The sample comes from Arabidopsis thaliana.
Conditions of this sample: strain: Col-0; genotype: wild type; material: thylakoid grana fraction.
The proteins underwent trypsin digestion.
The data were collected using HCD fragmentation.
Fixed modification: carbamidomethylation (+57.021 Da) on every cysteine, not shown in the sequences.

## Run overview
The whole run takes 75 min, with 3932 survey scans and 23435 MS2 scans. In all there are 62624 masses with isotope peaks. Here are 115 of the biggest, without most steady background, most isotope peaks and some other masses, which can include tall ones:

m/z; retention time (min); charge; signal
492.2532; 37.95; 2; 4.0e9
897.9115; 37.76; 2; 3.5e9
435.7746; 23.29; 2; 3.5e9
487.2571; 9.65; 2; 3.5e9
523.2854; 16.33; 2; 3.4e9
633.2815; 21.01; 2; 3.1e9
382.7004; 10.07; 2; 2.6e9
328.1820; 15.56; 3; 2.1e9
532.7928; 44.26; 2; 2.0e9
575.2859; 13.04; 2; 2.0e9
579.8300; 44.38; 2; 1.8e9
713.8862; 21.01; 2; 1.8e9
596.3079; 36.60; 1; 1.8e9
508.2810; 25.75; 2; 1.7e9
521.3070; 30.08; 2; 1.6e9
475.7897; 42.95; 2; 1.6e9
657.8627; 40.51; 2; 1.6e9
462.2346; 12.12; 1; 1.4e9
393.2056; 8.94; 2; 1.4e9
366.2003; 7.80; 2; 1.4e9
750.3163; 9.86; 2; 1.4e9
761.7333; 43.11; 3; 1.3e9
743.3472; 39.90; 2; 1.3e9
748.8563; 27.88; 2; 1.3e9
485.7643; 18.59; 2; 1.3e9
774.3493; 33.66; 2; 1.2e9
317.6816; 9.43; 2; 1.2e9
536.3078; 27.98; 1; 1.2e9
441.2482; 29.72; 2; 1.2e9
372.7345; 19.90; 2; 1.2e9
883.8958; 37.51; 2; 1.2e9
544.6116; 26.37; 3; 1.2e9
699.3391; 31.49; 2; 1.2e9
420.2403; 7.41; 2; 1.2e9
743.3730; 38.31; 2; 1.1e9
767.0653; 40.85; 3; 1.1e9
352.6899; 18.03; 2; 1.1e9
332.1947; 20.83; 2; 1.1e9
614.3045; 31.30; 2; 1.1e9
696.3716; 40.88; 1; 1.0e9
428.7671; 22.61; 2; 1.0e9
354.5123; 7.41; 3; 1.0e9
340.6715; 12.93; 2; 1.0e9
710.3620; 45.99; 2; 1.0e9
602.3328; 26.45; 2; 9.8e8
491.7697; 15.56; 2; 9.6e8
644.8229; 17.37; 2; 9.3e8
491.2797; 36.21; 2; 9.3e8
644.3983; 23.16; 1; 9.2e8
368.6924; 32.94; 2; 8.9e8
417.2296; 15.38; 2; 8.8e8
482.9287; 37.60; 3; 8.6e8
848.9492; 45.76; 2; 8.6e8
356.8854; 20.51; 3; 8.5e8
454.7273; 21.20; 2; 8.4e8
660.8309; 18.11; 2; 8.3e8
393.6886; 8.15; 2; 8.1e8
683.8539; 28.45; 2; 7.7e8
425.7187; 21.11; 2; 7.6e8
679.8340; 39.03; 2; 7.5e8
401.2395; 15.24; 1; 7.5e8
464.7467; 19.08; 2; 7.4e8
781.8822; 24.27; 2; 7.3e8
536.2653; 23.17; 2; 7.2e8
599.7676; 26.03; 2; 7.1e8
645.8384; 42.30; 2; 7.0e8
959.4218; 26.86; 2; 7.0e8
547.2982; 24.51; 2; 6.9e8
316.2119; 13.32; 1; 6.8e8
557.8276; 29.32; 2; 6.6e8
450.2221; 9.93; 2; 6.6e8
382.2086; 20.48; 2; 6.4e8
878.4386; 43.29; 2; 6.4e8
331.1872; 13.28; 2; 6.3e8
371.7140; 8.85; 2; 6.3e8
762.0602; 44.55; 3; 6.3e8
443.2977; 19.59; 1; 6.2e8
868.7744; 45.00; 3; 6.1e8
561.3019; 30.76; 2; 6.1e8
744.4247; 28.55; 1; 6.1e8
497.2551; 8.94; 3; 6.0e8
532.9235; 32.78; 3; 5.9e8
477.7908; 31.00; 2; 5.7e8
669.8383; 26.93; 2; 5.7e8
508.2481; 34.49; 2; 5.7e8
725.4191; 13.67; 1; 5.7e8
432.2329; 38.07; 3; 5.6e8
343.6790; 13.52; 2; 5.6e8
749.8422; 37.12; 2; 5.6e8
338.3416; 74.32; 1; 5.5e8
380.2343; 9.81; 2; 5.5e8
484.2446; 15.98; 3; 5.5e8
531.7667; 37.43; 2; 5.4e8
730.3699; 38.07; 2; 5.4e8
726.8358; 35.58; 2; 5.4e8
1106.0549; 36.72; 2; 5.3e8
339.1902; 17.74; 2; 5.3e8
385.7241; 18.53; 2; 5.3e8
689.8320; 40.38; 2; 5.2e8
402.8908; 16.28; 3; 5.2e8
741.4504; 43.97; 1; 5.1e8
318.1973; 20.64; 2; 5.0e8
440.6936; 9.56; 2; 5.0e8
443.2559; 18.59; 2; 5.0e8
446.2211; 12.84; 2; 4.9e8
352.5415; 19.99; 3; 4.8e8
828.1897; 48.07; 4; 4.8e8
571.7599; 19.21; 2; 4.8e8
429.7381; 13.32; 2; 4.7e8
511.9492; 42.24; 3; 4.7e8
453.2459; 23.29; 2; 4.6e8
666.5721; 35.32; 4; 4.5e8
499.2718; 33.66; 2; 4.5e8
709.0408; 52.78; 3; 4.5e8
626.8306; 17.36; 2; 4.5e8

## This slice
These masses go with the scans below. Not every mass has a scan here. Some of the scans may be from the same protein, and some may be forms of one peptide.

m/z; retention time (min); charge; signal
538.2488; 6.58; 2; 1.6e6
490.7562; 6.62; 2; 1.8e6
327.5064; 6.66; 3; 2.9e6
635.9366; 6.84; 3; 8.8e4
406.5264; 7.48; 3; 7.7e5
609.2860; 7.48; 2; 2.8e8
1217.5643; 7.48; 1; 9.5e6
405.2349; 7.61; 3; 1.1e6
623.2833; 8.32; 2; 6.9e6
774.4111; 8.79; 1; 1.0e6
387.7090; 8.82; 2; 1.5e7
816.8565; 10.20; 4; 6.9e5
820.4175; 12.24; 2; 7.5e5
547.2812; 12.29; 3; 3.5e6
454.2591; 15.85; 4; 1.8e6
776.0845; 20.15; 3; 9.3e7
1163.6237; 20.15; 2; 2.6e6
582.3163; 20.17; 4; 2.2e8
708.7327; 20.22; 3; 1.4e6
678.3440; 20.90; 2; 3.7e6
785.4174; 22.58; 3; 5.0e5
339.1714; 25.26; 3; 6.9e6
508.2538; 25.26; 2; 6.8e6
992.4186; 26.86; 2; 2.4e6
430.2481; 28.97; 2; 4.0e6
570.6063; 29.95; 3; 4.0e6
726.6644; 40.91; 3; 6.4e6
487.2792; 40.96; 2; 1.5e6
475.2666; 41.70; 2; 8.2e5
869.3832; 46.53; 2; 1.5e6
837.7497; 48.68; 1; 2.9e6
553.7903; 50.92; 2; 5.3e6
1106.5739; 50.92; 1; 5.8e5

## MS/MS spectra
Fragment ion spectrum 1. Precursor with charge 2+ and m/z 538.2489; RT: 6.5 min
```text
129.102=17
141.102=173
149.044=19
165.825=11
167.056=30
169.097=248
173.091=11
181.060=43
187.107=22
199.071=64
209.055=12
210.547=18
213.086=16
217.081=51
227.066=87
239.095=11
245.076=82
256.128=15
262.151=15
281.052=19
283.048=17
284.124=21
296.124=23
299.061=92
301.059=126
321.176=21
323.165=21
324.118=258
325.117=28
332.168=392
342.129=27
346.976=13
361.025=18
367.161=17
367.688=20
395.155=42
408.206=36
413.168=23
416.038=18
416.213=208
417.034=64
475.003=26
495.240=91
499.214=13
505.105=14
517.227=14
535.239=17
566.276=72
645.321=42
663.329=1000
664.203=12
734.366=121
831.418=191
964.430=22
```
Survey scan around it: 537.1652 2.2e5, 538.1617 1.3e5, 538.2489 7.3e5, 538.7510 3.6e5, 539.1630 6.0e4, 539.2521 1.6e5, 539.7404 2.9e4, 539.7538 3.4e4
Best hit: EDPAPASSSSK (confidence 0.99)
Annotated peaks:
- y3 +SSK, 321.18
- y4 +S, 408.21
- y5 +S, 495.24
- y6 +A, 566.28
- y7 +P, 663.33
- y7 2+, 332.17
- y8 +A, 734.37
- y8 2+, 367.69
- y9 +P, 831.42
- y9 2+, 416.21
- b2 +ED, 245.08
- b3 +P, 342.13
- b4 +A, 413.17
- y1-H2O, 129.10
- y7-H2O, 645.32
- y7-H2O 2+, 323.17
- b2-H2O, 227.07
- b3-H2O, 324.12
- b4-H2O, 395.16
- a2, 217.08
- internal PA-CO, 141.10
- internal PA, 169.10
- internal DP, 213.09
- internal PAS, 256.13
- internal DPA, 284.12
- internal PASSSS, 517.23

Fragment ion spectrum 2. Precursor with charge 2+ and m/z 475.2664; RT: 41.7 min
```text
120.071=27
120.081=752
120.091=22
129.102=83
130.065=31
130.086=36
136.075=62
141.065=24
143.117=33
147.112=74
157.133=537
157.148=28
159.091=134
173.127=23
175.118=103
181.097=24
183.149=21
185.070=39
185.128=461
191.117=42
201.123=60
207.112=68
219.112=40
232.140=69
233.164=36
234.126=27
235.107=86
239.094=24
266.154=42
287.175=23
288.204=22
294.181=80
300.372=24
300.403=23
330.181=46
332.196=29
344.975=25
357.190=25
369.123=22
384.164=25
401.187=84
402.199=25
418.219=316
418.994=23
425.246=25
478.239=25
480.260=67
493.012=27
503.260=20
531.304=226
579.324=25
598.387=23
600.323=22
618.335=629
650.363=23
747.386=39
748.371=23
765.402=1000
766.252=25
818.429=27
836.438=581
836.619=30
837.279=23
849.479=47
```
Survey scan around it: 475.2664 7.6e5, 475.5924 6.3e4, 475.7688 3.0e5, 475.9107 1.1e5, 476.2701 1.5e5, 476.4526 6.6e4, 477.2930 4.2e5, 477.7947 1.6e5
Best hit: IAFSIWGR (confidence 0.99)
Annotated peaks:
- y1 +R, 175.12
- y2 +G, 232.14
- y3 +W, 418.22
- y4 +I, 531.30
- y4 2+, 266.15
- y5 +S, 618.34
- y6 +F, 765.40
- y7 +A, 836.44
- b2 +IA, 185.13
- b3 +F, 332.20
- y5-H2O, 600.32
- y6-H2O, 747.39
- y6-NH3, 748.37
- y7-H2O, 818.43
- a2, 157.13
- internal SI-CO, 173.13
- internal AF-CO, 191.12
- internal SI, 201.12
- internal FS-CO, 207.11
- internal AF, 219.11
- internal FS, 235.11
- internal IWG, 357.19
- imm. F, 120.08
- imm. W, 159.09

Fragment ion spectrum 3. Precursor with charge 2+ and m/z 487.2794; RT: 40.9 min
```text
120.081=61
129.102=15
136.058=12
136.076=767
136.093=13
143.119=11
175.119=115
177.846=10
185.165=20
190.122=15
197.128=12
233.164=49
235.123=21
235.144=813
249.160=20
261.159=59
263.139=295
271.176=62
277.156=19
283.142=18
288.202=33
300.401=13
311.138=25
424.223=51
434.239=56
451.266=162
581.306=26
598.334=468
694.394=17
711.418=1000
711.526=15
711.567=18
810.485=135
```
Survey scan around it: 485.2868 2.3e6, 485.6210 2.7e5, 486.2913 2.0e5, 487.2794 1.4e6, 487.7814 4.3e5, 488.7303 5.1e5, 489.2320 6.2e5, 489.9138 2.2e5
Best hit: YVIFYIR (confidence 0.99)
Annotated peaks:
- y1 +R, 175.12
- y2 +I, 288.20
- y3 +Y, 451.27
- y4 +F, 598.33
- y5 +I, 711.42
- y6 +V, 810.49
- b2 +YV, 263.14
- y2-NH3, 271.18
- y3-NH3, 434.24
- y4-NH3, 581.31
- y5-NH3, 694.39
- a2, 235.14
- internal IF-CO, 233.16
- internal YI-CO, 249.16
- internal IF, 261.16
- internal YI, 277.16
- internal FY-CO, 283.14
- internal FY, 311.14
- internal IFY, 424.22
- imm. F, 120.08
- imm. Y, 136.08

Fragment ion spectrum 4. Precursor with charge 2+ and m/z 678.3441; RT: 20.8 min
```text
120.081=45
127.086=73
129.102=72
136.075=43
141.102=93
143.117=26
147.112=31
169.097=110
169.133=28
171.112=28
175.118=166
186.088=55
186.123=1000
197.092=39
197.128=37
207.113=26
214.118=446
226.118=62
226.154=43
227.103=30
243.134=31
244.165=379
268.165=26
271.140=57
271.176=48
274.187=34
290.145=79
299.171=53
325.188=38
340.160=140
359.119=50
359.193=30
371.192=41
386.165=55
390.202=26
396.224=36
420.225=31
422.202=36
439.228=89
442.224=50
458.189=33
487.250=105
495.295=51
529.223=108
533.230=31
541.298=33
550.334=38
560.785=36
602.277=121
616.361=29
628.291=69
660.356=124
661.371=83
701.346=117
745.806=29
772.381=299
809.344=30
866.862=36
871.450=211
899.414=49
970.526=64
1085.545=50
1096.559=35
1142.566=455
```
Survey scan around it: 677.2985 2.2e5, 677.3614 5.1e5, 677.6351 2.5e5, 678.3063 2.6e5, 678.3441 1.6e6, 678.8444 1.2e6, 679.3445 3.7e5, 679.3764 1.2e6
Best hit: NVGS[+27.9949]VVAVDQDPK (confidence 0.90)
Annotated peaks:
- y1 +K, 147.11
- y2 +P, 244.17
- y3 +D, 359.19
- y4 +Q, 487.25
- y5 +D, 602.28
- y6 +V, 701.35
- y7 +A, 772.38
- y8 +V, 871.45
- y9 +V, 970.53
- y10 +S[+27.9949], 1085.55
- y11 +G, 1142.57
- b2 +NV, 214.12
- b3 +G, 271.14
- b4 +S[+27.9949], 386.17
- y1-H2O, 129.10
- y2-H2O, 226.15
- b2-NH3, 197.09
- a2, 186.12
- internal VA-CO, 143.12
- internal VA, 171.11
- internal DQD, 359.12
- internal VGS[+27.9949]V, 371.19
- internal VDQD, 458.19

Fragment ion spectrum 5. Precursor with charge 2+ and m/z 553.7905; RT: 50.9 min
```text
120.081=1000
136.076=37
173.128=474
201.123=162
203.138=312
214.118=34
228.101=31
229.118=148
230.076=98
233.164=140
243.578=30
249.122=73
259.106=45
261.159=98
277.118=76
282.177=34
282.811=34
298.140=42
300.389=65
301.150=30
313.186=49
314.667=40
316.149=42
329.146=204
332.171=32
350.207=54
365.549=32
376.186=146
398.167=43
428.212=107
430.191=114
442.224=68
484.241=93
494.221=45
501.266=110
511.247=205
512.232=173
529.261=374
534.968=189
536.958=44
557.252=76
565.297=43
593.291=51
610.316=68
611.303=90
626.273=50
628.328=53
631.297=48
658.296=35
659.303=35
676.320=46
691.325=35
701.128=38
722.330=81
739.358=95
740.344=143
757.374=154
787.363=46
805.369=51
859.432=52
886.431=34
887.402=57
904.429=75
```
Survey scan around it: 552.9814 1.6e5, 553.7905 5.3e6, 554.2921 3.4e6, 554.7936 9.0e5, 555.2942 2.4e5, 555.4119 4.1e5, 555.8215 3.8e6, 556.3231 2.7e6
Best hit: SIDNVVEFLA (confidence 0.99)
Annotated peaks:
- y2 +LA, 203.14
- y3 +F, 350.21
- b2 +SI, 201.12
- b3 +D, 316.15
- b4 +N, 430.19
- b5 +V, 529.26
- b6 +V, 628.33
- b7 +E, 757.37
- b3-H2O, 298.14
- b5-H2O, 511.25
- b5-NH3, 512.23
- b6-H2O, 610.32
- b6-NH3, 611.30
- b7-H2O, 739.36
- b7-NH3, 740.34
- b8-H2O, 886.43
- a2, 173.13
- a5, 501.27
- internal NV, 214.12
- internal ID, 229.12
- internal DN, 230.08
- internal FL-CO, 233.16
- internal EF-CO, 249.12
- internal EF-H2O, 259.11
- internal FL, 261.16
- internal EF, 277.12
- internal NVV, 313.19
- internal DNV, 329.15
- internal VEF, 376.19
- internal DNVV, 428.21
- imm. F, 120.08

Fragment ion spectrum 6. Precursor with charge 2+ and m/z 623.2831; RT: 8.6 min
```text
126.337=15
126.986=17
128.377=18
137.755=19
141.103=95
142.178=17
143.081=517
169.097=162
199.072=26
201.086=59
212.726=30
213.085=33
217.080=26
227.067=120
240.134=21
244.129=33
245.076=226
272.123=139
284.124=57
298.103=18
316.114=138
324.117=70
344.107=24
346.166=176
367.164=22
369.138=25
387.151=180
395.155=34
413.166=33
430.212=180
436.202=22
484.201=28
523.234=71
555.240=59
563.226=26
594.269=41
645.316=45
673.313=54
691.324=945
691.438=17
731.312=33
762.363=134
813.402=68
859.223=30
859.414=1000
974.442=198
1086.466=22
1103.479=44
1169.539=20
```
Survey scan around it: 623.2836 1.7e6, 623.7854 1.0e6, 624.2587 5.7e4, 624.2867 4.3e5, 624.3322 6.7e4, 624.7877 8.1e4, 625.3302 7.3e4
Best hit: AAEDPAPASSSS[+27.9949]K (confidence 0.65) or AAEDPAPASSS[+27.9949]SK (confidence 0.10) or AAEDPAPASS[+27.9949]SSK (confidence 0.10)
Annotated peaks (best match):
- y4, 436.20
- y5 +S, 523.23
- y6 +A, 594.27
- y7 +P, 691.32
- y7 2+, 346.17
- y8 +A, 762.36
- y9 +P, 859.41
- y9 2+, 430.21
- y10 +D, 974.44
- y11 +E, 1103.48
- b2 +AA, 143.08
- b3 +E, 272.12
- b4 +D, 387.15
- b5 +P, 484.20
- b6 +A, 555.24
- y7-H2O, 673.31
- y11-NH3, 1086.47
- b4-H2O, 369.14
- a3, 244.13
- internal PA-CO, 141.10
- internal PA, 169.10
- internal AE, 201.09
- internal DP, 213.09
- internal ED-CO, 217.08
- internal ED-H2O, 227.07
- internal APA, 240.13
- internal ED, 245.08
- internal DPA, 284.12
- internal AED-H2O, 298.10
- internal AED, 316.11
- internal AEDP, 413.17

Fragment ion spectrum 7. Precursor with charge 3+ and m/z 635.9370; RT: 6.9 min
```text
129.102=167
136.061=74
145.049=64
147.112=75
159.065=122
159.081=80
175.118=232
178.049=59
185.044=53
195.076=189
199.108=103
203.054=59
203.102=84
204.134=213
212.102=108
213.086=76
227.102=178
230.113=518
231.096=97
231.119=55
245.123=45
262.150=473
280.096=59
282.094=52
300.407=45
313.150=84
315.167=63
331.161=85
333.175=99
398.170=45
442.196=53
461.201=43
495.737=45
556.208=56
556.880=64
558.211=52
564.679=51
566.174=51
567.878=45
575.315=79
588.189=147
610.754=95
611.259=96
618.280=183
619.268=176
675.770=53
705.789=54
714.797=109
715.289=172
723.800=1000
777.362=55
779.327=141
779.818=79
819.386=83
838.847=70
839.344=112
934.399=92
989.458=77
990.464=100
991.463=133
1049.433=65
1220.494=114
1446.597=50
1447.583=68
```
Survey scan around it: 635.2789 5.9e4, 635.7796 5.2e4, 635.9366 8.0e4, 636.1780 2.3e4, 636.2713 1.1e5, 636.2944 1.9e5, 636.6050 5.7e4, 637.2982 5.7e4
Best hit: TQTEPEGNDDEDNKEGK (confidence 0.99)
Annotated peaks:
- y1 +K, 147.11
- y2 +G, 204.13
- y3 +E, 333.18
- y5 +NK, 575.32
- y7 +ED, 819.39
- y8 +D, 934.40
- y9 +D, 1049.43
- y11 +GN, 1220.49
- y11 2+, 610.75
- y13 +PE, 1446.60
- y13 2+, 723.80
- y15 2+ +TE, 838.85
- b2 +TQ, 230.11
- b3 +T, 331.16
- y1-H2O, 129.10
- y3-H2O, 315.17
- y13-H2O 2+, 714.80
- y13-NH3 2+, 715.29
- y14-H2O 2+, 779.33
- y14-NH3 2+, 779.82
- b2-H2O, 212.10
- b2-NH3, 213.09
- b3-H2O, 313.15
- b4-H2O, 442.20
- b8-H2O, 839.34
- internal EP-CO, 199.11
- internal TE-CO, 203.10
- internal EP, 227.10
- internal TE, 231.10
- b2 13C, 231.12
- y11 2+ 13C, 611.26

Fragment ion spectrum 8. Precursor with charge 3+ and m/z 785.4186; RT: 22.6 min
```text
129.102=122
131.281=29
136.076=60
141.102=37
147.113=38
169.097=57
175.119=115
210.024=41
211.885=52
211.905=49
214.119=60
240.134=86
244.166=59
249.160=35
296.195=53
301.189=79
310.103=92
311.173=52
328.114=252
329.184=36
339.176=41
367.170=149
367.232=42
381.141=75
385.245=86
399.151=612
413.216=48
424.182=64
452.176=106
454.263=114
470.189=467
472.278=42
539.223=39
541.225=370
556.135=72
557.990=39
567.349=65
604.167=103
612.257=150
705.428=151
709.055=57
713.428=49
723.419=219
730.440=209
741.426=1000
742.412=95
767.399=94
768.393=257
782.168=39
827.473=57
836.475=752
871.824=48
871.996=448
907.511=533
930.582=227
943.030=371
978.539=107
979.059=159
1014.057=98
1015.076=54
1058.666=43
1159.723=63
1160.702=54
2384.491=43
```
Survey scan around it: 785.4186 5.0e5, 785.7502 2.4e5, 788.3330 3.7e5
Best hit: [+27.9949]-DSPAAAAAPDGATATKPKPPPIGPK (confidence 0.55) or DS[+27.9949]PAAAAAPDGATATKPKPPPIGPK (confidence 0.30)
Annotated peaks (best match):
- y1 +K, 147.11
- y2 +P, 244.17
- y3 +G, 301.19
- y7, 705.43
- y9 +PK, 930.58
- y10 +K, 1058.67
- y11 +T, 1159.72
- y15 2+, 730.44
- y17 2+ +PD, 836.48
- y18 2+ +A, 872.00
- y19 2+ +A, 907.51
- y20 2+ +A, 943.03
- y21 2+ +A, 978.54
- y22 2+ +A, 1014.06
- b3 +[+27.9949]-DSP, 328.11
- b4 +A, 399.15
- b5 +A, 470.19
- b6 +A, 541.23
- b7 +A, 612.26
- y1-H2O, 129.10
- y17-H2O 2+, 827.47
- b3-H2O, 310.10
- b4-H2O, 381.14
- b5-H2O, 452.18
- internal PA-CO, 141.10
- internal PA, 169.10
- internal AAA, 214.12
- internal PAA, 240.13
- internal PAAA, 311.17

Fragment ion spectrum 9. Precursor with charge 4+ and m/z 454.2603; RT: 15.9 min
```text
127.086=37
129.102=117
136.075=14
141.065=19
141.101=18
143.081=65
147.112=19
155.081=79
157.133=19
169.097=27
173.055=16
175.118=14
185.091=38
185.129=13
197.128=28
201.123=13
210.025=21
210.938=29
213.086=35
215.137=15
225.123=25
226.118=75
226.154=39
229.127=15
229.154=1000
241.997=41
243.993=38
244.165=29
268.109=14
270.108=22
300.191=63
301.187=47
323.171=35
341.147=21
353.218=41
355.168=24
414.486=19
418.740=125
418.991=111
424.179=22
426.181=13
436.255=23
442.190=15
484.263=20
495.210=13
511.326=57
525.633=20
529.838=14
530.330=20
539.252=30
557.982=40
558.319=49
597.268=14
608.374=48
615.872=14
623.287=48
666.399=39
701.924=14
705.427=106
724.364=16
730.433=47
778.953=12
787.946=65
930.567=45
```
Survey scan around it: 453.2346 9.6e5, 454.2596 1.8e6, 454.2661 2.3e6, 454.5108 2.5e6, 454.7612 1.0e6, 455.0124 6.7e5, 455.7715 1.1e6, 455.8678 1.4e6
Best hit: AAPDGATATKPKPPPIGPK (confidence 0.99)
Annotated peaks:
- y1 +K, 147.11
- y2 +P, 244.17
- y3 +G, 301.19
- y5 +PI, 511.33
- y6 +P, 608.37
- y7 +P, 705.43
- y7 2+, 353.22
- y9 +PK, 930.57
- y10 2+ +K, 529.84
- y13 2+ +TAT, 666.40
- y14 2+ +A, 701.92
- y15 2+ +G, 730.43
- y16 2+ +D, 787.95
- y16 3+, 525.63
- y17 3+ +P, 557.98
- y17 4+, 418.74
- b2 +AA, 143.08
- y1-H2O, 129.10
- y2-H2O, 226.15
- internal PDG, 270.11
- internal APDG, 341.15
- internal PDGAT, 442.19
- y17 4+ 13C, 418.99
- y17 3+ 13C, 558.32

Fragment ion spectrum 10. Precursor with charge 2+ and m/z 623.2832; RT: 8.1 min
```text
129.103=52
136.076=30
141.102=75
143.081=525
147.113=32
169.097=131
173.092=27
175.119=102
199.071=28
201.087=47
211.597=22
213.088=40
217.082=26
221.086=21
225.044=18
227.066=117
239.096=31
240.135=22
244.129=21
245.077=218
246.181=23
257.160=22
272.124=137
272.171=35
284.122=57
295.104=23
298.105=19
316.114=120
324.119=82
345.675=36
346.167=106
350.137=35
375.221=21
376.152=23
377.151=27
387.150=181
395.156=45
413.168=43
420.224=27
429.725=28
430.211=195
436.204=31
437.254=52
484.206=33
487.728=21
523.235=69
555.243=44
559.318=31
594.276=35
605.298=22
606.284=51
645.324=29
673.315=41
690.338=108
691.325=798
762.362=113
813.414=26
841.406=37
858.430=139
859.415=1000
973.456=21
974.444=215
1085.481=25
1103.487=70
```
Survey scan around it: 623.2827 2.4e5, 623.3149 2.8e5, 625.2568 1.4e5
Best hit: AAEDPAPASSSS[+27.9949]K (confidence 0.65) or AAEDPAPASSS[+27.9949]SK (confidence 0.10) or AAEDPAPASS[+27.9949]SSK (confidence 0.10)
Annotated peaks (best match):
- y1 +K, 147.11
- y4 +SSS[+27.9949], 436.20
- y5 +S, 523.24
- y6 +A, 594.28
- y7 +P, 691.33
- y7 2+, 346.17
- y8 +A, 762.36
- y9 +P, 859.42
- y9 2+, 430.21
- y10 +D, 974.44
- y10 2+, 487.73
- y11 +E, 1103.49
- b2 +AA, 143.08
- b3 +E, 272.12
- b4 +D, 387.15
- b5 +P, 484.21
- b6 +A, 555.24
- y1-H2O, 129.10
- y7-H2O, 673.32
- y9-H2O, 841.41
- y11-H2O, 1085.48
- a3, 244.13
- internal PA-CO, 141.10
- internal PA, 169.10
- internal AE-CO, 173.09
- internal AE, 201.09
- internal DP, 213.09
- internal ED-CO, 217.08
- internal ED-H2O, 227.07
- internal APA, 240.14
- internal ED, 245.08
- internal DPA, 284.12
- internal AED-H2O, 298.11
- internal AED, 316.11
- internal AEDP, 413.17

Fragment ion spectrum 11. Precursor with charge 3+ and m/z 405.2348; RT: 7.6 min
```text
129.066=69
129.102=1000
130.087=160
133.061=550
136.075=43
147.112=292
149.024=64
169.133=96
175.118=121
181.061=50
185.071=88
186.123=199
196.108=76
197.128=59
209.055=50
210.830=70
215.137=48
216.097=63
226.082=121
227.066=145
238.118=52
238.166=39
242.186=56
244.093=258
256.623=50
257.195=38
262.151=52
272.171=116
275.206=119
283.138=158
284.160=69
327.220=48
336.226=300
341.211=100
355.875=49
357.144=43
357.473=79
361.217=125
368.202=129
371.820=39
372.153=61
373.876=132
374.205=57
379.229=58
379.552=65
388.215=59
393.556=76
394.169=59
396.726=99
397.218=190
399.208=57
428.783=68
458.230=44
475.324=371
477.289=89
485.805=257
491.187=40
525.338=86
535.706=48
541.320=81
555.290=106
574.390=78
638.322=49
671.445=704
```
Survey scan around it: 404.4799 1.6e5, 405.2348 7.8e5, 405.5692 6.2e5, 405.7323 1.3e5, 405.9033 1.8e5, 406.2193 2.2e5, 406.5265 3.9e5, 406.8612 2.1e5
Best hit: DQNGKPVSLKK (confidence 0.99)
Annotated peaks:
- y1 +K, 147.11
- y2 +K, 275.21
- y4 +SL, 475.32
- y4 2+, 238.17
- y5 +V, 574.39
- y6 +P, 671.45
- y6 2+, 336.23
- y8 2+ +GK, 428.78
- y9 2+ +N, 485.81
- b2 +DQ, 244.09
- y1-H2O, 129.10
- y1-NH3, 130.09
- y2-H2O, 257.20
- y6-H2O 2+, 327.22
- y9-NH3 2+, 477.29
- y10-NH3 2+, 541.32
- b2-H2O, 226.08
- b2-NH3, 227.07
- a2, 216.10
- internal PVS, 284.16
- internal NGKP, 397.22
- internal PVSLK, 525.34

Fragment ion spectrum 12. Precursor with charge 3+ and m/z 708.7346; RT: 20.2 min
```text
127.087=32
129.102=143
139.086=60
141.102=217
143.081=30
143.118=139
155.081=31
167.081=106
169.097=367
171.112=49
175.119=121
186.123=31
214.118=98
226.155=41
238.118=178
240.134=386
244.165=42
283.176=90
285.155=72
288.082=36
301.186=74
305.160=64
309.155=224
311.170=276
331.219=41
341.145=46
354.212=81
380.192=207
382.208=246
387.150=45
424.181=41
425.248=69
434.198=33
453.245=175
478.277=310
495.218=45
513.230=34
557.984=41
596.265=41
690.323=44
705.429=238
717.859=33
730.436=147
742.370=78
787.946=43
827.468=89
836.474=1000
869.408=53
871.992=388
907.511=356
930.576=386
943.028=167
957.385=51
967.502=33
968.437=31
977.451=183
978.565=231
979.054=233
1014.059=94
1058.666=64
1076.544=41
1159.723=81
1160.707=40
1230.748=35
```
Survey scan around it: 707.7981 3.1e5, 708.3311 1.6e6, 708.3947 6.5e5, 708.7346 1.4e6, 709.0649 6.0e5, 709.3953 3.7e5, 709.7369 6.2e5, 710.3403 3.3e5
Relative to scan 9, this peptide measures about 310.17 Da heavier. Recurring here: that scan's y2, y3, y7, y9, y15 2+ and y16 2+. Shifted by that mass: scan 9's b2 to 453.25 (b6 here).
Best hit: PAAAAAPDGATATKPKPPPIGPK (confidence 0.99)
Annotated peaks:
- y2 +PK, 244.17
- y3 +G, 301.19
- y7, 705.43
- y9 +PK, 930.58
- y10 +K, 1058.67
- y11 +T, 1159.72
- y12 +A, 1230.75
- y15 2+ +GAT, 730.44
- y16 2+ +D, 787.95
- y17 2+ +P, 836.47
- y18 2+ +A, 871.99
- y19 2+ +A, 907.51
- y20 2+ +A, 943.03
- y22 2+ +AA, 1014.06
- b2 +PA, 169.10
- b3 +A, 240.13
- b4 +A, 311.17
- b5 +A, 382.21
- b6 +A, 453.25
- y1-H2O, 129.10
- y2-H2O, 226.16
- y3-H2O, 283.18
- y17-H2O 2+, 827.47
- a2, 141.10
- a5, 354.21
- a6, 425.25
- internal GP-CO, 127.09
- internal AA, 143.08
- internal IG-CO, 143.12
- internal GP, 155.08
- internal IG, 171.11
- internal AAA, 214.12
- internal AAAA, 285.16
- internal APDG, 341.15
- internal PDGATA, 513.23

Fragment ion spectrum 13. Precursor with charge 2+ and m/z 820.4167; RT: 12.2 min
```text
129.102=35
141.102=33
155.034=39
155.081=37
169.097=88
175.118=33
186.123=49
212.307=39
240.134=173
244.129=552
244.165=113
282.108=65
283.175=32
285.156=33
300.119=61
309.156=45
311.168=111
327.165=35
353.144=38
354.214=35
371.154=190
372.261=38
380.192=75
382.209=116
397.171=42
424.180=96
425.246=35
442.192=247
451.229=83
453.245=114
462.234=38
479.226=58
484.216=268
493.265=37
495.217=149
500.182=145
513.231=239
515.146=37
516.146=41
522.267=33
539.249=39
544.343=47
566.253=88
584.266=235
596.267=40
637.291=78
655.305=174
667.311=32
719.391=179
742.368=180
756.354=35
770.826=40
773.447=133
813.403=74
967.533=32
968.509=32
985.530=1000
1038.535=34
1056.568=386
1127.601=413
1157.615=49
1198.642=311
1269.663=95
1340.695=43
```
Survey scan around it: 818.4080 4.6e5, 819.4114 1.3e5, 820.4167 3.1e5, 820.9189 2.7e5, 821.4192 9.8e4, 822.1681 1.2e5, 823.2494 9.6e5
Best hit: DSPAAAAAPDGATATKPK (confidence 0.99)
Annotated peaks:
- y2 +PK, 244.17
- y3 +K, 372.26
- y5 +AT, 544.34
- y8 +GAT, 773.45
- y10 +PD, 985.53
- y10 2+, 493.27
- y11 +A, 1056.57
- y12 +A, 1127.60
- y13 +A, 1198.64
- y14 +A, 1269.66
- y15 +A, 1340.70
- y16 2+ +P, 719.39
- b3 +DSP, 300.12
- b4 +A, 371.15
- b5 +A, 442.19
- b6 +A, 513.23
- b7 +A, 584.27
- b8 +A, 655.31
- y1-H2O, 129.10
- y10-H2O, 967.53
- y10-NH3, 968.51
- b3-H2O, 282.11
- b4-H2O, 353.14
- b5-H2O, 424.18
- b6-H2O, 495.22
- b7-H2O, 566.25
- b8-H2O, 637.29
- internal PA-CO, 141.10
- internal PA, 169.10
- internal PAA, 240.13
- internal ATA, 244.13
- internal AAAA, 285.16
- internal PAAA, 311.17
- internal SPAA, 327.17
- internal PAAAA, 382.21
- internal PAAAAA, 453.25

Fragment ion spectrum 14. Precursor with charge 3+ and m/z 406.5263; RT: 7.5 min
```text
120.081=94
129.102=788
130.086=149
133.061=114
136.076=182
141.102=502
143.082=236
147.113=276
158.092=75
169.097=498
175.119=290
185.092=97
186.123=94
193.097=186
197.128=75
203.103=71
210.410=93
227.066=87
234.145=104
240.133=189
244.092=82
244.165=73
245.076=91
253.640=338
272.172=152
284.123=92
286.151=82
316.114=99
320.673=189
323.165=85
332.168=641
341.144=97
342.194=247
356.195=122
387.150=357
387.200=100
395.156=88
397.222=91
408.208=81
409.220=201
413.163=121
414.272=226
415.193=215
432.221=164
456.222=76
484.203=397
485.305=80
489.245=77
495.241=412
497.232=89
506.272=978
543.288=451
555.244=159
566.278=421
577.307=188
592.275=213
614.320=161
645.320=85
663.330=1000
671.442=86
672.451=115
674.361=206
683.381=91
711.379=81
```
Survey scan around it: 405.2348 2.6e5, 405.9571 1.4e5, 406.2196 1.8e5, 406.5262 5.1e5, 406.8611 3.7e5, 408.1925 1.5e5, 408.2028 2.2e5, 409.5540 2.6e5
Relative to scan 1, this peptide measures about 142.07 Da heavier. Shared peaks include that scan's y4, y5, y6, y7 and y7 2+. Moved by the same mass: that scan's b2 to 387.15 (b4 here), b3 to 484.20 (b5 here), b4 to 555.24 (b6 here).
Best hit: AAEDPAPASSSSK (confidence 0.99)
Annotated peaks:
- y1 +K, 147.11
- y2 +S, 234.15
- y4 +SS, 408.21
- y5 +S, 495.24
- y6 +A, 566.28
- y7 +P, 663.33
- y7 2+, 332.17
- b2 +AA, 143.08
- b4 +ED, 387.15
- b5 +P, 484.20
- b6 +A, 555.24
- y1-H2O, 129.10
- y1-NH3, 130.09
- y7-H2O, 645.32
- y7-H2O 2+, 323.17
- internal APA, 240.13
- internal DPA, 284.12
- internal AED, 316.11
- internal AEDP, 413.16

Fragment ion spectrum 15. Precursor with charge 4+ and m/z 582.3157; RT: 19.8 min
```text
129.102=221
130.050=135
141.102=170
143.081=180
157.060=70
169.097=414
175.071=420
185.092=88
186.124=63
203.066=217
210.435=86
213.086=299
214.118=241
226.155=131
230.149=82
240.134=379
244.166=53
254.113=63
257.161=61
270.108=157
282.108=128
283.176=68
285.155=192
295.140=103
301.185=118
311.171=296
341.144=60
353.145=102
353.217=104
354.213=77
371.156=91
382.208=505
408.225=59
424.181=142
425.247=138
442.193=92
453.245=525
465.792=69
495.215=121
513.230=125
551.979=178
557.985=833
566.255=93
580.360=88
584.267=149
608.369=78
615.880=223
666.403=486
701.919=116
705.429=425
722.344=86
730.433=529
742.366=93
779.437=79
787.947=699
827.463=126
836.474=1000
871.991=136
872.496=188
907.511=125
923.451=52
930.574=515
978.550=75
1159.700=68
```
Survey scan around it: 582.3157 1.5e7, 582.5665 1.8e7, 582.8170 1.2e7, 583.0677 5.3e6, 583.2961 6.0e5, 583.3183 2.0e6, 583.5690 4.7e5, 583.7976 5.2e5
Relative to scan 12, the neutral mass is about 202.05 Da heavier. The peaks in common include that scan's y3, y7, y9, y15 2+, y16 2+, y17 2+, y18 2+ and y19 2+. Moved by the same mass: scan 12's b2 to 371.16 (b4 here), b3 to 442.19 (b5 here), b4 to 513.23 (b6 here), b5 to 584.27 (b7 here).
Best hit: DSPAAAAAPDGATATKPKPPPIGPK (confidence 0.99)
Annotated peaks:
- y2 +PK, 244.17
- y3 +G, 301.19
- y6 +PPI, 608.37
- y7 +P, 705.43
- y7 2+, 353.22
- y9 +PK, 930.57
- y9 2+, 465.79
- y11 2+ +TK, 580.36
- y12 2+ +A, 615.88
- y13 2+ +T, 666.40
- y14 2+ +A, 701.92
- y15 2+ +G, 730.43
- y16 2+ +D, 787.95
- y17 2+ +P, 836.47
- y17 3+, 557.99
- y18 2+ +A, 871.99
- y19 2+ +A, 907.51
- y21 2+ +AA, 978.55
- b2 +DS, 203.07
- b4 +PA, 371.16
- b5 +A, 442.19
- b6 +A, 513.23
- b7 +A, 584.27
- y1-H2O, 129.10
- y2-H2O, 226.16
- y3-H2O, 283.18
- y16-NH3 2+, 779.44
- y17-H2O 2+, 827.46
- b3-H2O, 282.11
- b4-H2O, 353.15
- b5-H2O, 424.18
- b6-H2O, 495.22
- b7-H2O, 566.26
- a2, 175.07
- internal PA-CO, 141.10
- internal AA, 143.08
- internal PA, 169.10
- internal SP, 185.09
- internal PD, 213.09
- internal AAA, 214.12
- internal TK, 230.15
- internal PAA, 240.13
- internal PDG, 270.11
- internal AAAA, 285.16
- internal PAAA, 311.17
- internal APDG, 341.14
- internal PAAAA, 382.21
- internal PAAAAA, 453.25
- y18 2+ 13C, 872.50

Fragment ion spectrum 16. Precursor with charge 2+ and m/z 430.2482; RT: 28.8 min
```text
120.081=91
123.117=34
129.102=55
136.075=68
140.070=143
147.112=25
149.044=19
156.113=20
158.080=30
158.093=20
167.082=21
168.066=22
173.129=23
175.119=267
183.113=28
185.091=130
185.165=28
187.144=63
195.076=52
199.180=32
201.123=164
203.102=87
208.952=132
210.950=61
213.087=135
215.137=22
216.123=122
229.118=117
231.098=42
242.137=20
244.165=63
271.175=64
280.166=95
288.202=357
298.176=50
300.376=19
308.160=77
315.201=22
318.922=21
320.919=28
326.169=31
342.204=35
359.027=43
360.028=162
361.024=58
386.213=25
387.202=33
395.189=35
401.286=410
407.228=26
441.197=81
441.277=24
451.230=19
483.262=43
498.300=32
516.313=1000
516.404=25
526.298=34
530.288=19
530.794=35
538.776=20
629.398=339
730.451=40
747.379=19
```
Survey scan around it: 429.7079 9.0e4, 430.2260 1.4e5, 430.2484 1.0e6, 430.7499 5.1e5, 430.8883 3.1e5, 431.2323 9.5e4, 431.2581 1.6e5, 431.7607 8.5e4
Best hit: ETIDILR (confidence 0.99)
Annotated peaks:
- y1 +R, 175.12
- y2 +L, 288.20
- y3 +I, 401.29
- y4 +D, 516.31
- y5 +I, 629.40
- y5 2+, 315.20
- y6 +T, 730.45
- b2 +ET, 231.10
- y1-NH3, 158.09
- y2-NH3, 271.18
- y4-H2O, 498.30
- b2-H2O, 213.09
- b3-H2O, 326.17
- b4-H2O, 441.20
- a2, 203.10
- internal TI-CO, 187.14
- internal ID-CO, 201.12
- internal TI, 215.14
- internal ID, 229.12
- internal IDI, 342.20

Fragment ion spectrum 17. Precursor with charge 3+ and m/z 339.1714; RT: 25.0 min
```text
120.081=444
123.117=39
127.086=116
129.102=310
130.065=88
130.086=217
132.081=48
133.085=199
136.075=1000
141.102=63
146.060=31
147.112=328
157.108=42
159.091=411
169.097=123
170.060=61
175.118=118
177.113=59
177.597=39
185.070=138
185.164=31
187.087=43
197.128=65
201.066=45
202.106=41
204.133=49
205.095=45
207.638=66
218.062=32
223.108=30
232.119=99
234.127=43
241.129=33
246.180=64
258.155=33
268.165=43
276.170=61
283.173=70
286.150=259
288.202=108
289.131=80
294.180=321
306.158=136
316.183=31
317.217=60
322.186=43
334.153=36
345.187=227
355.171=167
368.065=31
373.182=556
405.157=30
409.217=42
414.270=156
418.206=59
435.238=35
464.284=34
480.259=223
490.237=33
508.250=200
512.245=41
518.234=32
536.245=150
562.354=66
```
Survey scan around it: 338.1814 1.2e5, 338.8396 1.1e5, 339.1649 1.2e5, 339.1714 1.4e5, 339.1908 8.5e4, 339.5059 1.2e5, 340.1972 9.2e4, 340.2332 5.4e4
Best hit: RESYWFK (confidence 0.98)
Annotated peaks:
- y1 +K, 147.11
- y2 +F, 294.18
- y3 +W, 480.26
- b2 +RE, 286.15
- b3 +S, 373.18
- b4 +Y, 536.25
- y1-H2O, 129.10
- y1-NH3, 130.09
- y2-H2O, 276.17
- y3-NH3 2+, 232.12
- b3-H2O, 355.17
- b4-H2O, 518.23
- a2, 258.16
- a3, 345.19
- p 2+, 508.25
- internal WF-CO, 306.16
- internal WF, 334.15
- imm. F, 120.08
- imm. Y, 136.08
- imm. W, 159.09

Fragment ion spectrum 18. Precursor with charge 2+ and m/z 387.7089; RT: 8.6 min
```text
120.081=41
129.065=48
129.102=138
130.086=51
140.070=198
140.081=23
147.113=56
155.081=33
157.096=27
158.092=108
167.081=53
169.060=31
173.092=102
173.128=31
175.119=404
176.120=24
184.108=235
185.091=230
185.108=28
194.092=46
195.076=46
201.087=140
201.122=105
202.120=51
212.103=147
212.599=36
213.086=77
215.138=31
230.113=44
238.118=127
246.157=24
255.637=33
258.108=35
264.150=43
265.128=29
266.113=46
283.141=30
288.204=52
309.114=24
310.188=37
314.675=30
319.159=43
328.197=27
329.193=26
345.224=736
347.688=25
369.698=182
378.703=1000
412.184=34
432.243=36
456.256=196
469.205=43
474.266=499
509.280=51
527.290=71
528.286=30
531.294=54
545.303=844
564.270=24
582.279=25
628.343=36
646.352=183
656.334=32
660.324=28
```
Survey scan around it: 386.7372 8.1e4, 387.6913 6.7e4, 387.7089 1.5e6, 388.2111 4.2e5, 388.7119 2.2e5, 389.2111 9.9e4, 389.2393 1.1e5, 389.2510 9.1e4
Best hit: QTAEGLR (confidence 0.99)
Annotated peaks:
- y1 +R, 175.12
- y2 +L, 288.20
- y3 +G, 345.22
- y4 +E, 474.27
- y5 +A, 545.30
- y6 +T, 646.35
- b2 +QT, 230.11
- y1-NH3, 158.09
- y3-NH3, 328.20
- y4-H2O, 456.26
- y5-H2O, 527.29
- y5-H2O 2+, 264.15
- y6-H2O, 628.34
- y6-H2O 2+, 314.68
- b2-H2O, 212.10
- b2-NH3, 213.09
- b3-H2O, 283.14
- b4-H2O, 412.18
- b5-H2O, 469.21
- a2, 202.12
- p-H2O 2+, 378.70
- internal TA-H2O, 155.08
- internal TA, 173.09
- internal AE, 201.09
- internal AEG, 258.11
- y1 13C, 176.12

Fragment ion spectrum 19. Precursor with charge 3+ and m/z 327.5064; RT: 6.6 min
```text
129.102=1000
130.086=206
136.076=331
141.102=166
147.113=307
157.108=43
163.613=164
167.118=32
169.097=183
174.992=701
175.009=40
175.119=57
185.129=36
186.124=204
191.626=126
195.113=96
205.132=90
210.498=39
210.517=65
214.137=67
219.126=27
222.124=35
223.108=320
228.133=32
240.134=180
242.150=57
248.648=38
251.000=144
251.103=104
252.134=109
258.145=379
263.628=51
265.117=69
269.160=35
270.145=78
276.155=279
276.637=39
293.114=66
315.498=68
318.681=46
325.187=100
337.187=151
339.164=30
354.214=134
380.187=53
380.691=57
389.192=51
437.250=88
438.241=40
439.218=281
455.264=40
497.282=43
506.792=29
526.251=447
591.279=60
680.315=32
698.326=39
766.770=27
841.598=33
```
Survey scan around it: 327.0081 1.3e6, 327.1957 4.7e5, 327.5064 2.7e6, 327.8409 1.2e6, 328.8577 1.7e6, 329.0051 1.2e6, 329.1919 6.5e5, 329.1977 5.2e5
Best hit: GKPATSYEK (confidence 0.99)
Annotated peaks:
- y1 +K, 147.11
- y2 +E, 276.16
- y3 +Y, 439.22
- y4 +S, 526.25
- y4 2+, 263.63
- b2 +GK, 186.12
- b4 +PA, 354.21
- b5 +T, 455.26
- b5 2+, 228.13
- y1-H2O, 129.10
- y1-NH3, 130.09
- y2-H2O, 258.15
- y7-H2O 2+, 389.19
- b2-NH3, 169.10
- b4-NH3, 337.19
- b5-H2O, 437.25
- b5-H2O 2+, 219.13
- internal SY-CO, 223.11
- internal SY, 251.10
- internal PAT-H2O, 252.13
- internal YE-CO, 265.12
- internal PAT, 270.15
- internal YE, 293.11
- imm. Y, 136.08

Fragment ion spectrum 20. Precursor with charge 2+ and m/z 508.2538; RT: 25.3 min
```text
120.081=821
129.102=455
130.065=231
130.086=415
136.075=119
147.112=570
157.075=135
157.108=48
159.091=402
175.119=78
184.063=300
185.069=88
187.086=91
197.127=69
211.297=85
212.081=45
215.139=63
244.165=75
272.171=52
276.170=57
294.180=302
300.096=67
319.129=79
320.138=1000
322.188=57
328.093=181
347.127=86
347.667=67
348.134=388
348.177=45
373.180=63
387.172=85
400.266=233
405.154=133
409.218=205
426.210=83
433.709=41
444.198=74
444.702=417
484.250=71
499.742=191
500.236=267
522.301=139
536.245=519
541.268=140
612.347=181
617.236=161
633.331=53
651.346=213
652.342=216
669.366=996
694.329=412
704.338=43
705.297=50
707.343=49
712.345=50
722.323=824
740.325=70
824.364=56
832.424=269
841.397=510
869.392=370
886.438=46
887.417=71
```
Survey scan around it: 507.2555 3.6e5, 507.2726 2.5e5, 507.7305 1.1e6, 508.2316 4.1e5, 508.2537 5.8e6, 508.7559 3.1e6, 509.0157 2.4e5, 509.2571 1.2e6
The same neutral mass as scan 17, in a different charge state and at about the same time. The peaks in common include that scan's b3, b4, y1 and y2.
Best hit: RESYWFK (confidence 0.90)
Annotated peaks:
- y1 +K, 147.11
- y2 +F, 294.18
- b3 +RES, 373.18
- b4 +Y, 536.25
- b5 +W, 722.32
- b6 +F, 869.39
- y1-H2O, 129.10
- y1-NH3, 130.09
- y2-H2O, 276.17
- y5-H2O, 712.35
- b5-NH3, 705.30
- a5, 694.33
- a6, 841.40
- p-NH3 2+, 499.74
- imm. F, 120.08
- imm. Y, 136.08
- imm. W, 159.09

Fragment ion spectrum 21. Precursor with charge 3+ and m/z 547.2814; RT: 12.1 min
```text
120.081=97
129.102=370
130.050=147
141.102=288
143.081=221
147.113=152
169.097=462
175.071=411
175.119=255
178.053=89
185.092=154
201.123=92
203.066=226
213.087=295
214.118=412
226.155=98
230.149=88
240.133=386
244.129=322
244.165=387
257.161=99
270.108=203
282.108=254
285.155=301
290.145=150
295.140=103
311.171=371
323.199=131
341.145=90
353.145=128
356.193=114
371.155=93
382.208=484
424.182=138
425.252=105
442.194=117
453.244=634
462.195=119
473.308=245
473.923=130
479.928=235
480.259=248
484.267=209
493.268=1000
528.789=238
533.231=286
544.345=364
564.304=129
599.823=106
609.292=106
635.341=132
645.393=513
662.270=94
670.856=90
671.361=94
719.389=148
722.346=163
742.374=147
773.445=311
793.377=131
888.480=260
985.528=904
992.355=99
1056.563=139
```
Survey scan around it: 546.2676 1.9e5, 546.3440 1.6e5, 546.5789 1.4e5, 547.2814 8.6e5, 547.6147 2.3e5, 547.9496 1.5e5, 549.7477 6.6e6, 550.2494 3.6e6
The same neutral mass as scan 13, at another charge and at about the same time. Shared peaks include that scan's b5, y2, y5, y8, y10, y10 2+, y11 and y16 2+.
Best hit: DSPAAAAAPDGATATKPK (confidence 0.99)
Annotated peaks:
- y1 +K, 147.11
- y2 +P, 244.17
- y4 +TK, 473.31
- y5 +A, 544.35
- y6 +T, 645.39
- y6 2+, 323.20
- y8 +GA, 773.45
- y9 +D, 888.48
- y10 +P, 985.53
- y10 2+, 493.27
- y11 +A, 1056.56
- y11 2+, 528.79
- y12 2+ +A, 564.30
- y13 2+ +A, 599.82
- y14 2+ +A, 635.34
- y15 2+ +A, 670.86
- y16 2+ +P, 719.39
- y16 3+, 479.93
- b2 +DS, 203.07
- b4 +PA, 371.16
- b5 +A, 442.19
- y1-H2O, 129.10
- y2-H2O, 226.16
- y10-H2O 2+, 484.27
- b3-H2O, 282.11
- b4-H2O, 353.15
- b5-H2O, 424.18
- a2, 175.07
- internal PA-CO, 141.10
- internal AA, 143.08
- internal PA, 169.10
- internal SP, 185.09
- internal PD, 213.09
- internal AAA, 214.12
- internal TK, 230.15
- internal PAA, 240.13
- internal ATA, 244.13
- internal PDG, 270.11
- internal AAAA, 285.16
- internal PAAA, 311.17
- internal APDG, 341.15
- internal PAAAA, 382.21
- internal PAAAAA, 453.24
- y16 3+ 13C, 480.26
- y15 2+ 13C, 671.36

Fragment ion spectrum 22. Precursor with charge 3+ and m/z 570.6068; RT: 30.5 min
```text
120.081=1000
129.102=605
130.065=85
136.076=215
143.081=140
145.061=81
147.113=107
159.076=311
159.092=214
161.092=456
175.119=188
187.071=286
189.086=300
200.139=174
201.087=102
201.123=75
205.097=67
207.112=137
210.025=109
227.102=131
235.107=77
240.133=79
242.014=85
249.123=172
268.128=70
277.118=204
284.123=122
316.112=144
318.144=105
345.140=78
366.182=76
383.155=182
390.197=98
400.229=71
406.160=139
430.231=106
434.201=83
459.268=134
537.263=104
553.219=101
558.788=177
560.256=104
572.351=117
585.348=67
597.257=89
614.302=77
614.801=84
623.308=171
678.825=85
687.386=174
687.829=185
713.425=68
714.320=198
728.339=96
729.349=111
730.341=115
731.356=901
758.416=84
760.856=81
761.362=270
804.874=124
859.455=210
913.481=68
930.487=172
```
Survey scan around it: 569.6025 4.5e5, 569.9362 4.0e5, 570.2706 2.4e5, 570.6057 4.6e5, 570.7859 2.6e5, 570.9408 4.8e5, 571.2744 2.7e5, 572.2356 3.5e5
Best hit: TSFEEWAKQGHFSR (confidence 0.75)
Annotated peaks:
- y1 +R, 175.12
- y6, 731.36
- y6 2+, 366.18
- y7 +K, 859.46
- y7 2+, 430.23
- y8 +A, 930.49
- y9 2+ +W, 558.79
- y10 2+ +E, 623.31
- y11 2+ +E, 687.83
- y12 2+ +F, 761.36
- y13 2+ +S, 804.87
- b2 +TS, 189.09
- y10-H2O 2+, 614.30
- y10-NH3 2+, 614.80
- y11-H2O 2+, 678.83
- b3-H2O, 318.14
- a2, 161.09
- internal AK, 200.14
- internal SF-CO, 207.11
- internal SF, 235.11
- internal FE-CO, 249.12
- internal FE, 277.12
- internal FEE, 406.16
- imm. F, 120.08
- imm. W, 159.09

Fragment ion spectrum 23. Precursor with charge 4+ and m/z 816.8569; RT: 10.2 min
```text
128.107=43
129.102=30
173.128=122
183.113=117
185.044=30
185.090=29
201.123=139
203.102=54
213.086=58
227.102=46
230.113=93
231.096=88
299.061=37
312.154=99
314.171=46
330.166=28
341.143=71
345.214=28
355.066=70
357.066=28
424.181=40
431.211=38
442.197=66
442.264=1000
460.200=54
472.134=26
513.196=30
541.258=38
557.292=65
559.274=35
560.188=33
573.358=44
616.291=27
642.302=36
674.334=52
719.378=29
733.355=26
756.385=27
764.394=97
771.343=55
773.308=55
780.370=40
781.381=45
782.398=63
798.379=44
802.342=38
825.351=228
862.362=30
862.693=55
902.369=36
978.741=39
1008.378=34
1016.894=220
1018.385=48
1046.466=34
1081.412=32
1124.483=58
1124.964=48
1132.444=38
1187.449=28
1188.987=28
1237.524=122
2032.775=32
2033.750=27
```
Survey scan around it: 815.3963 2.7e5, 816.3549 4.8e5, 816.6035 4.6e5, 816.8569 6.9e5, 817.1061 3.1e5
Best hit: VTETQTEPEGNDDEDNKEGKESSADDPPTK picked at isotope +2 (confidence 0.90)
Annotated peaks:
- y3 +PTK, 345.21
- y4 +P, 442.26
- y5 +D, 557.29
- y10, 1046.47
- y12 2+ +GK, 616.29
- y21 2+, 1124.48
- y22 2+ +E, 1188.99
- y23 2+ +P, 1237.52
- y23 3+, 825.35
- b2 +VT, 201.12
- b3 +E, 330.17
- b4 +T, 431.21
- b5 +Q, 559.27
- y1-H2O, 129.10
- b2-H2O, 183.11
- b3-H2O, 312.15
- b5-H2O, 541.26
- b6-H2O, 642.30
- b7-H2O, 771.34
- a2, 173.13
- internal DP-CO, 185.09
- internal TE-CO, 203.10
- internal DP, 213.09
- internal EP, 227.10
- internal TQ, 230.11
- internal TE, 231.10
- internal TETQ, 460.20
- internal PEGND, 513.20

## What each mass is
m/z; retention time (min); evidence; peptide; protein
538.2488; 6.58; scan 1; EDPAPASSSSK; PSAE1
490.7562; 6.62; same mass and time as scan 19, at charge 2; GKPATSYEK; EGY2
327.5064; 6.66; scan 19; GKPATSYEK; EGY2
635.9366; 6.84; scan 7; TQTEPEGNDDEDNKEGK; EGY2
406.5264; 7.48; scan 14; AAEDPAPASSSSK; PSAE1
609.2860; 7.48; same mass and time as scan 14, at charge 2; AAEDPAPASSSSK; PSAE1
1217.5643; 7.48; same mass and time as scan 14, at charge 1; AAEDPAPASSSSK; PSAE1
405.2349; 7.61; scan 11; DQNGKPVSLKK; PRXQ
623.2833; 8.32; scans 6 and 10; AAEDPAPASSSS[+27.9949]K (site uncertain); PSAE1
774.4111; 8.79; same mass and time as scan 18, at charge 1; QTAEGLR; PNSL2
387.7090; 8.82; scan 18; QTAEGLR; PNSL2
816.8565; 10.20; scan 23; VTETQTEPEGNDDEDNKEGKESSADDPPTK picked at isotope +2; EGY2
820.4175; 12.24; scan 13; DSPAAAAAPDGATATKPK; PSAE1
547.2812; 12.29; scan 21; DSPAAAAAPDGATATKPK; PSAE1
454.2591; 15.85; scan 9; AAPDGATATKPKPPPIGPK; PSAE1
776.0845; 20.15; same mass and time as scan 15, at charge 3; DSPAAAAAPDGATATKPKPPPIGPK; PSAE1
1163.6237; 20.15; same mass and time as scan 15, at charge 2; DSPAAAAAPDGATATKPKPPPIGPK; PSAE1
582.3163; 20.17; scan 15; DSPAAAAAPDGATATKPKPPPIGPK; PSAE1
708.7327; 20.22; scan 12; PAAAAAPDGATATKPKPPPIGPK; PSAE1
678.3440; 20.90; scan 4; NVGS[+27.9949]VVAVDQDPK; PSAE1 (or a close relative)
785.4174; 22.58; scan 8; [+27.9949]-DSPAAAAAPDGATATKPKPPPIGPK (site uncertain); PSAE1
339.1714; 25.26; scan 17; RESYWFK; PSAE1
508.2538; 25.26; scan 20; RESYWFK; PSAE1
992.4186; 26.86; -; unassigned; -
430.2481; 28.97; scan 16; ETIDILR; EGY2
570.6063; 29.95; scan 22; TSFEEWAKQGHFSR (uncertain); -
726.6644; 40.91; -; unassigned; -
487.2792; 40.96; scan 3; YVIFYIR; PNSL2
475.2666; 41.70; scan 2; IAFSIWGR; EGY2
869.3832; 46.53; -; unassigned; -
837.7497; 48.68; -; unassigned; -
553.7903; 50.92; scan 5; SIDNVVEFLA; PNSL2
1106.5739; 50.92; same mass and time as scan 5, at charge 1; SIDNVVEFLA; PNSL2

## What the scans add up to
- Scans 1, 4, 6, 8, 9, 10, 12, 13, 14, 15, 17, 20 and 21: 8 peptides of Photosystem I reaction center subunit IV A, chloroplastic (PSAE1, Q9S831). These scans cover residues 45-82 and 92-111 of its 143 residues. 1 of the peptides could also come from a close relative.
- Scans 2, 7, 16, 19 and 23: 5 peptides of Probable zinc metalloprotease EGY2, chloroplastic (EGY2, Q9FFK3). These scans cover residues 65-94, 182-188, 217-225 and 464-471 of its 556 residues.
- Scans 3, 5 and 18: 3 peptides of Photosynthetic NDH subunit of lumenal location 2, chloroplastic (PNSL2, Q9XI73). These scans cover residues 95-101, 114-120 and 181-190 of its 190 residues.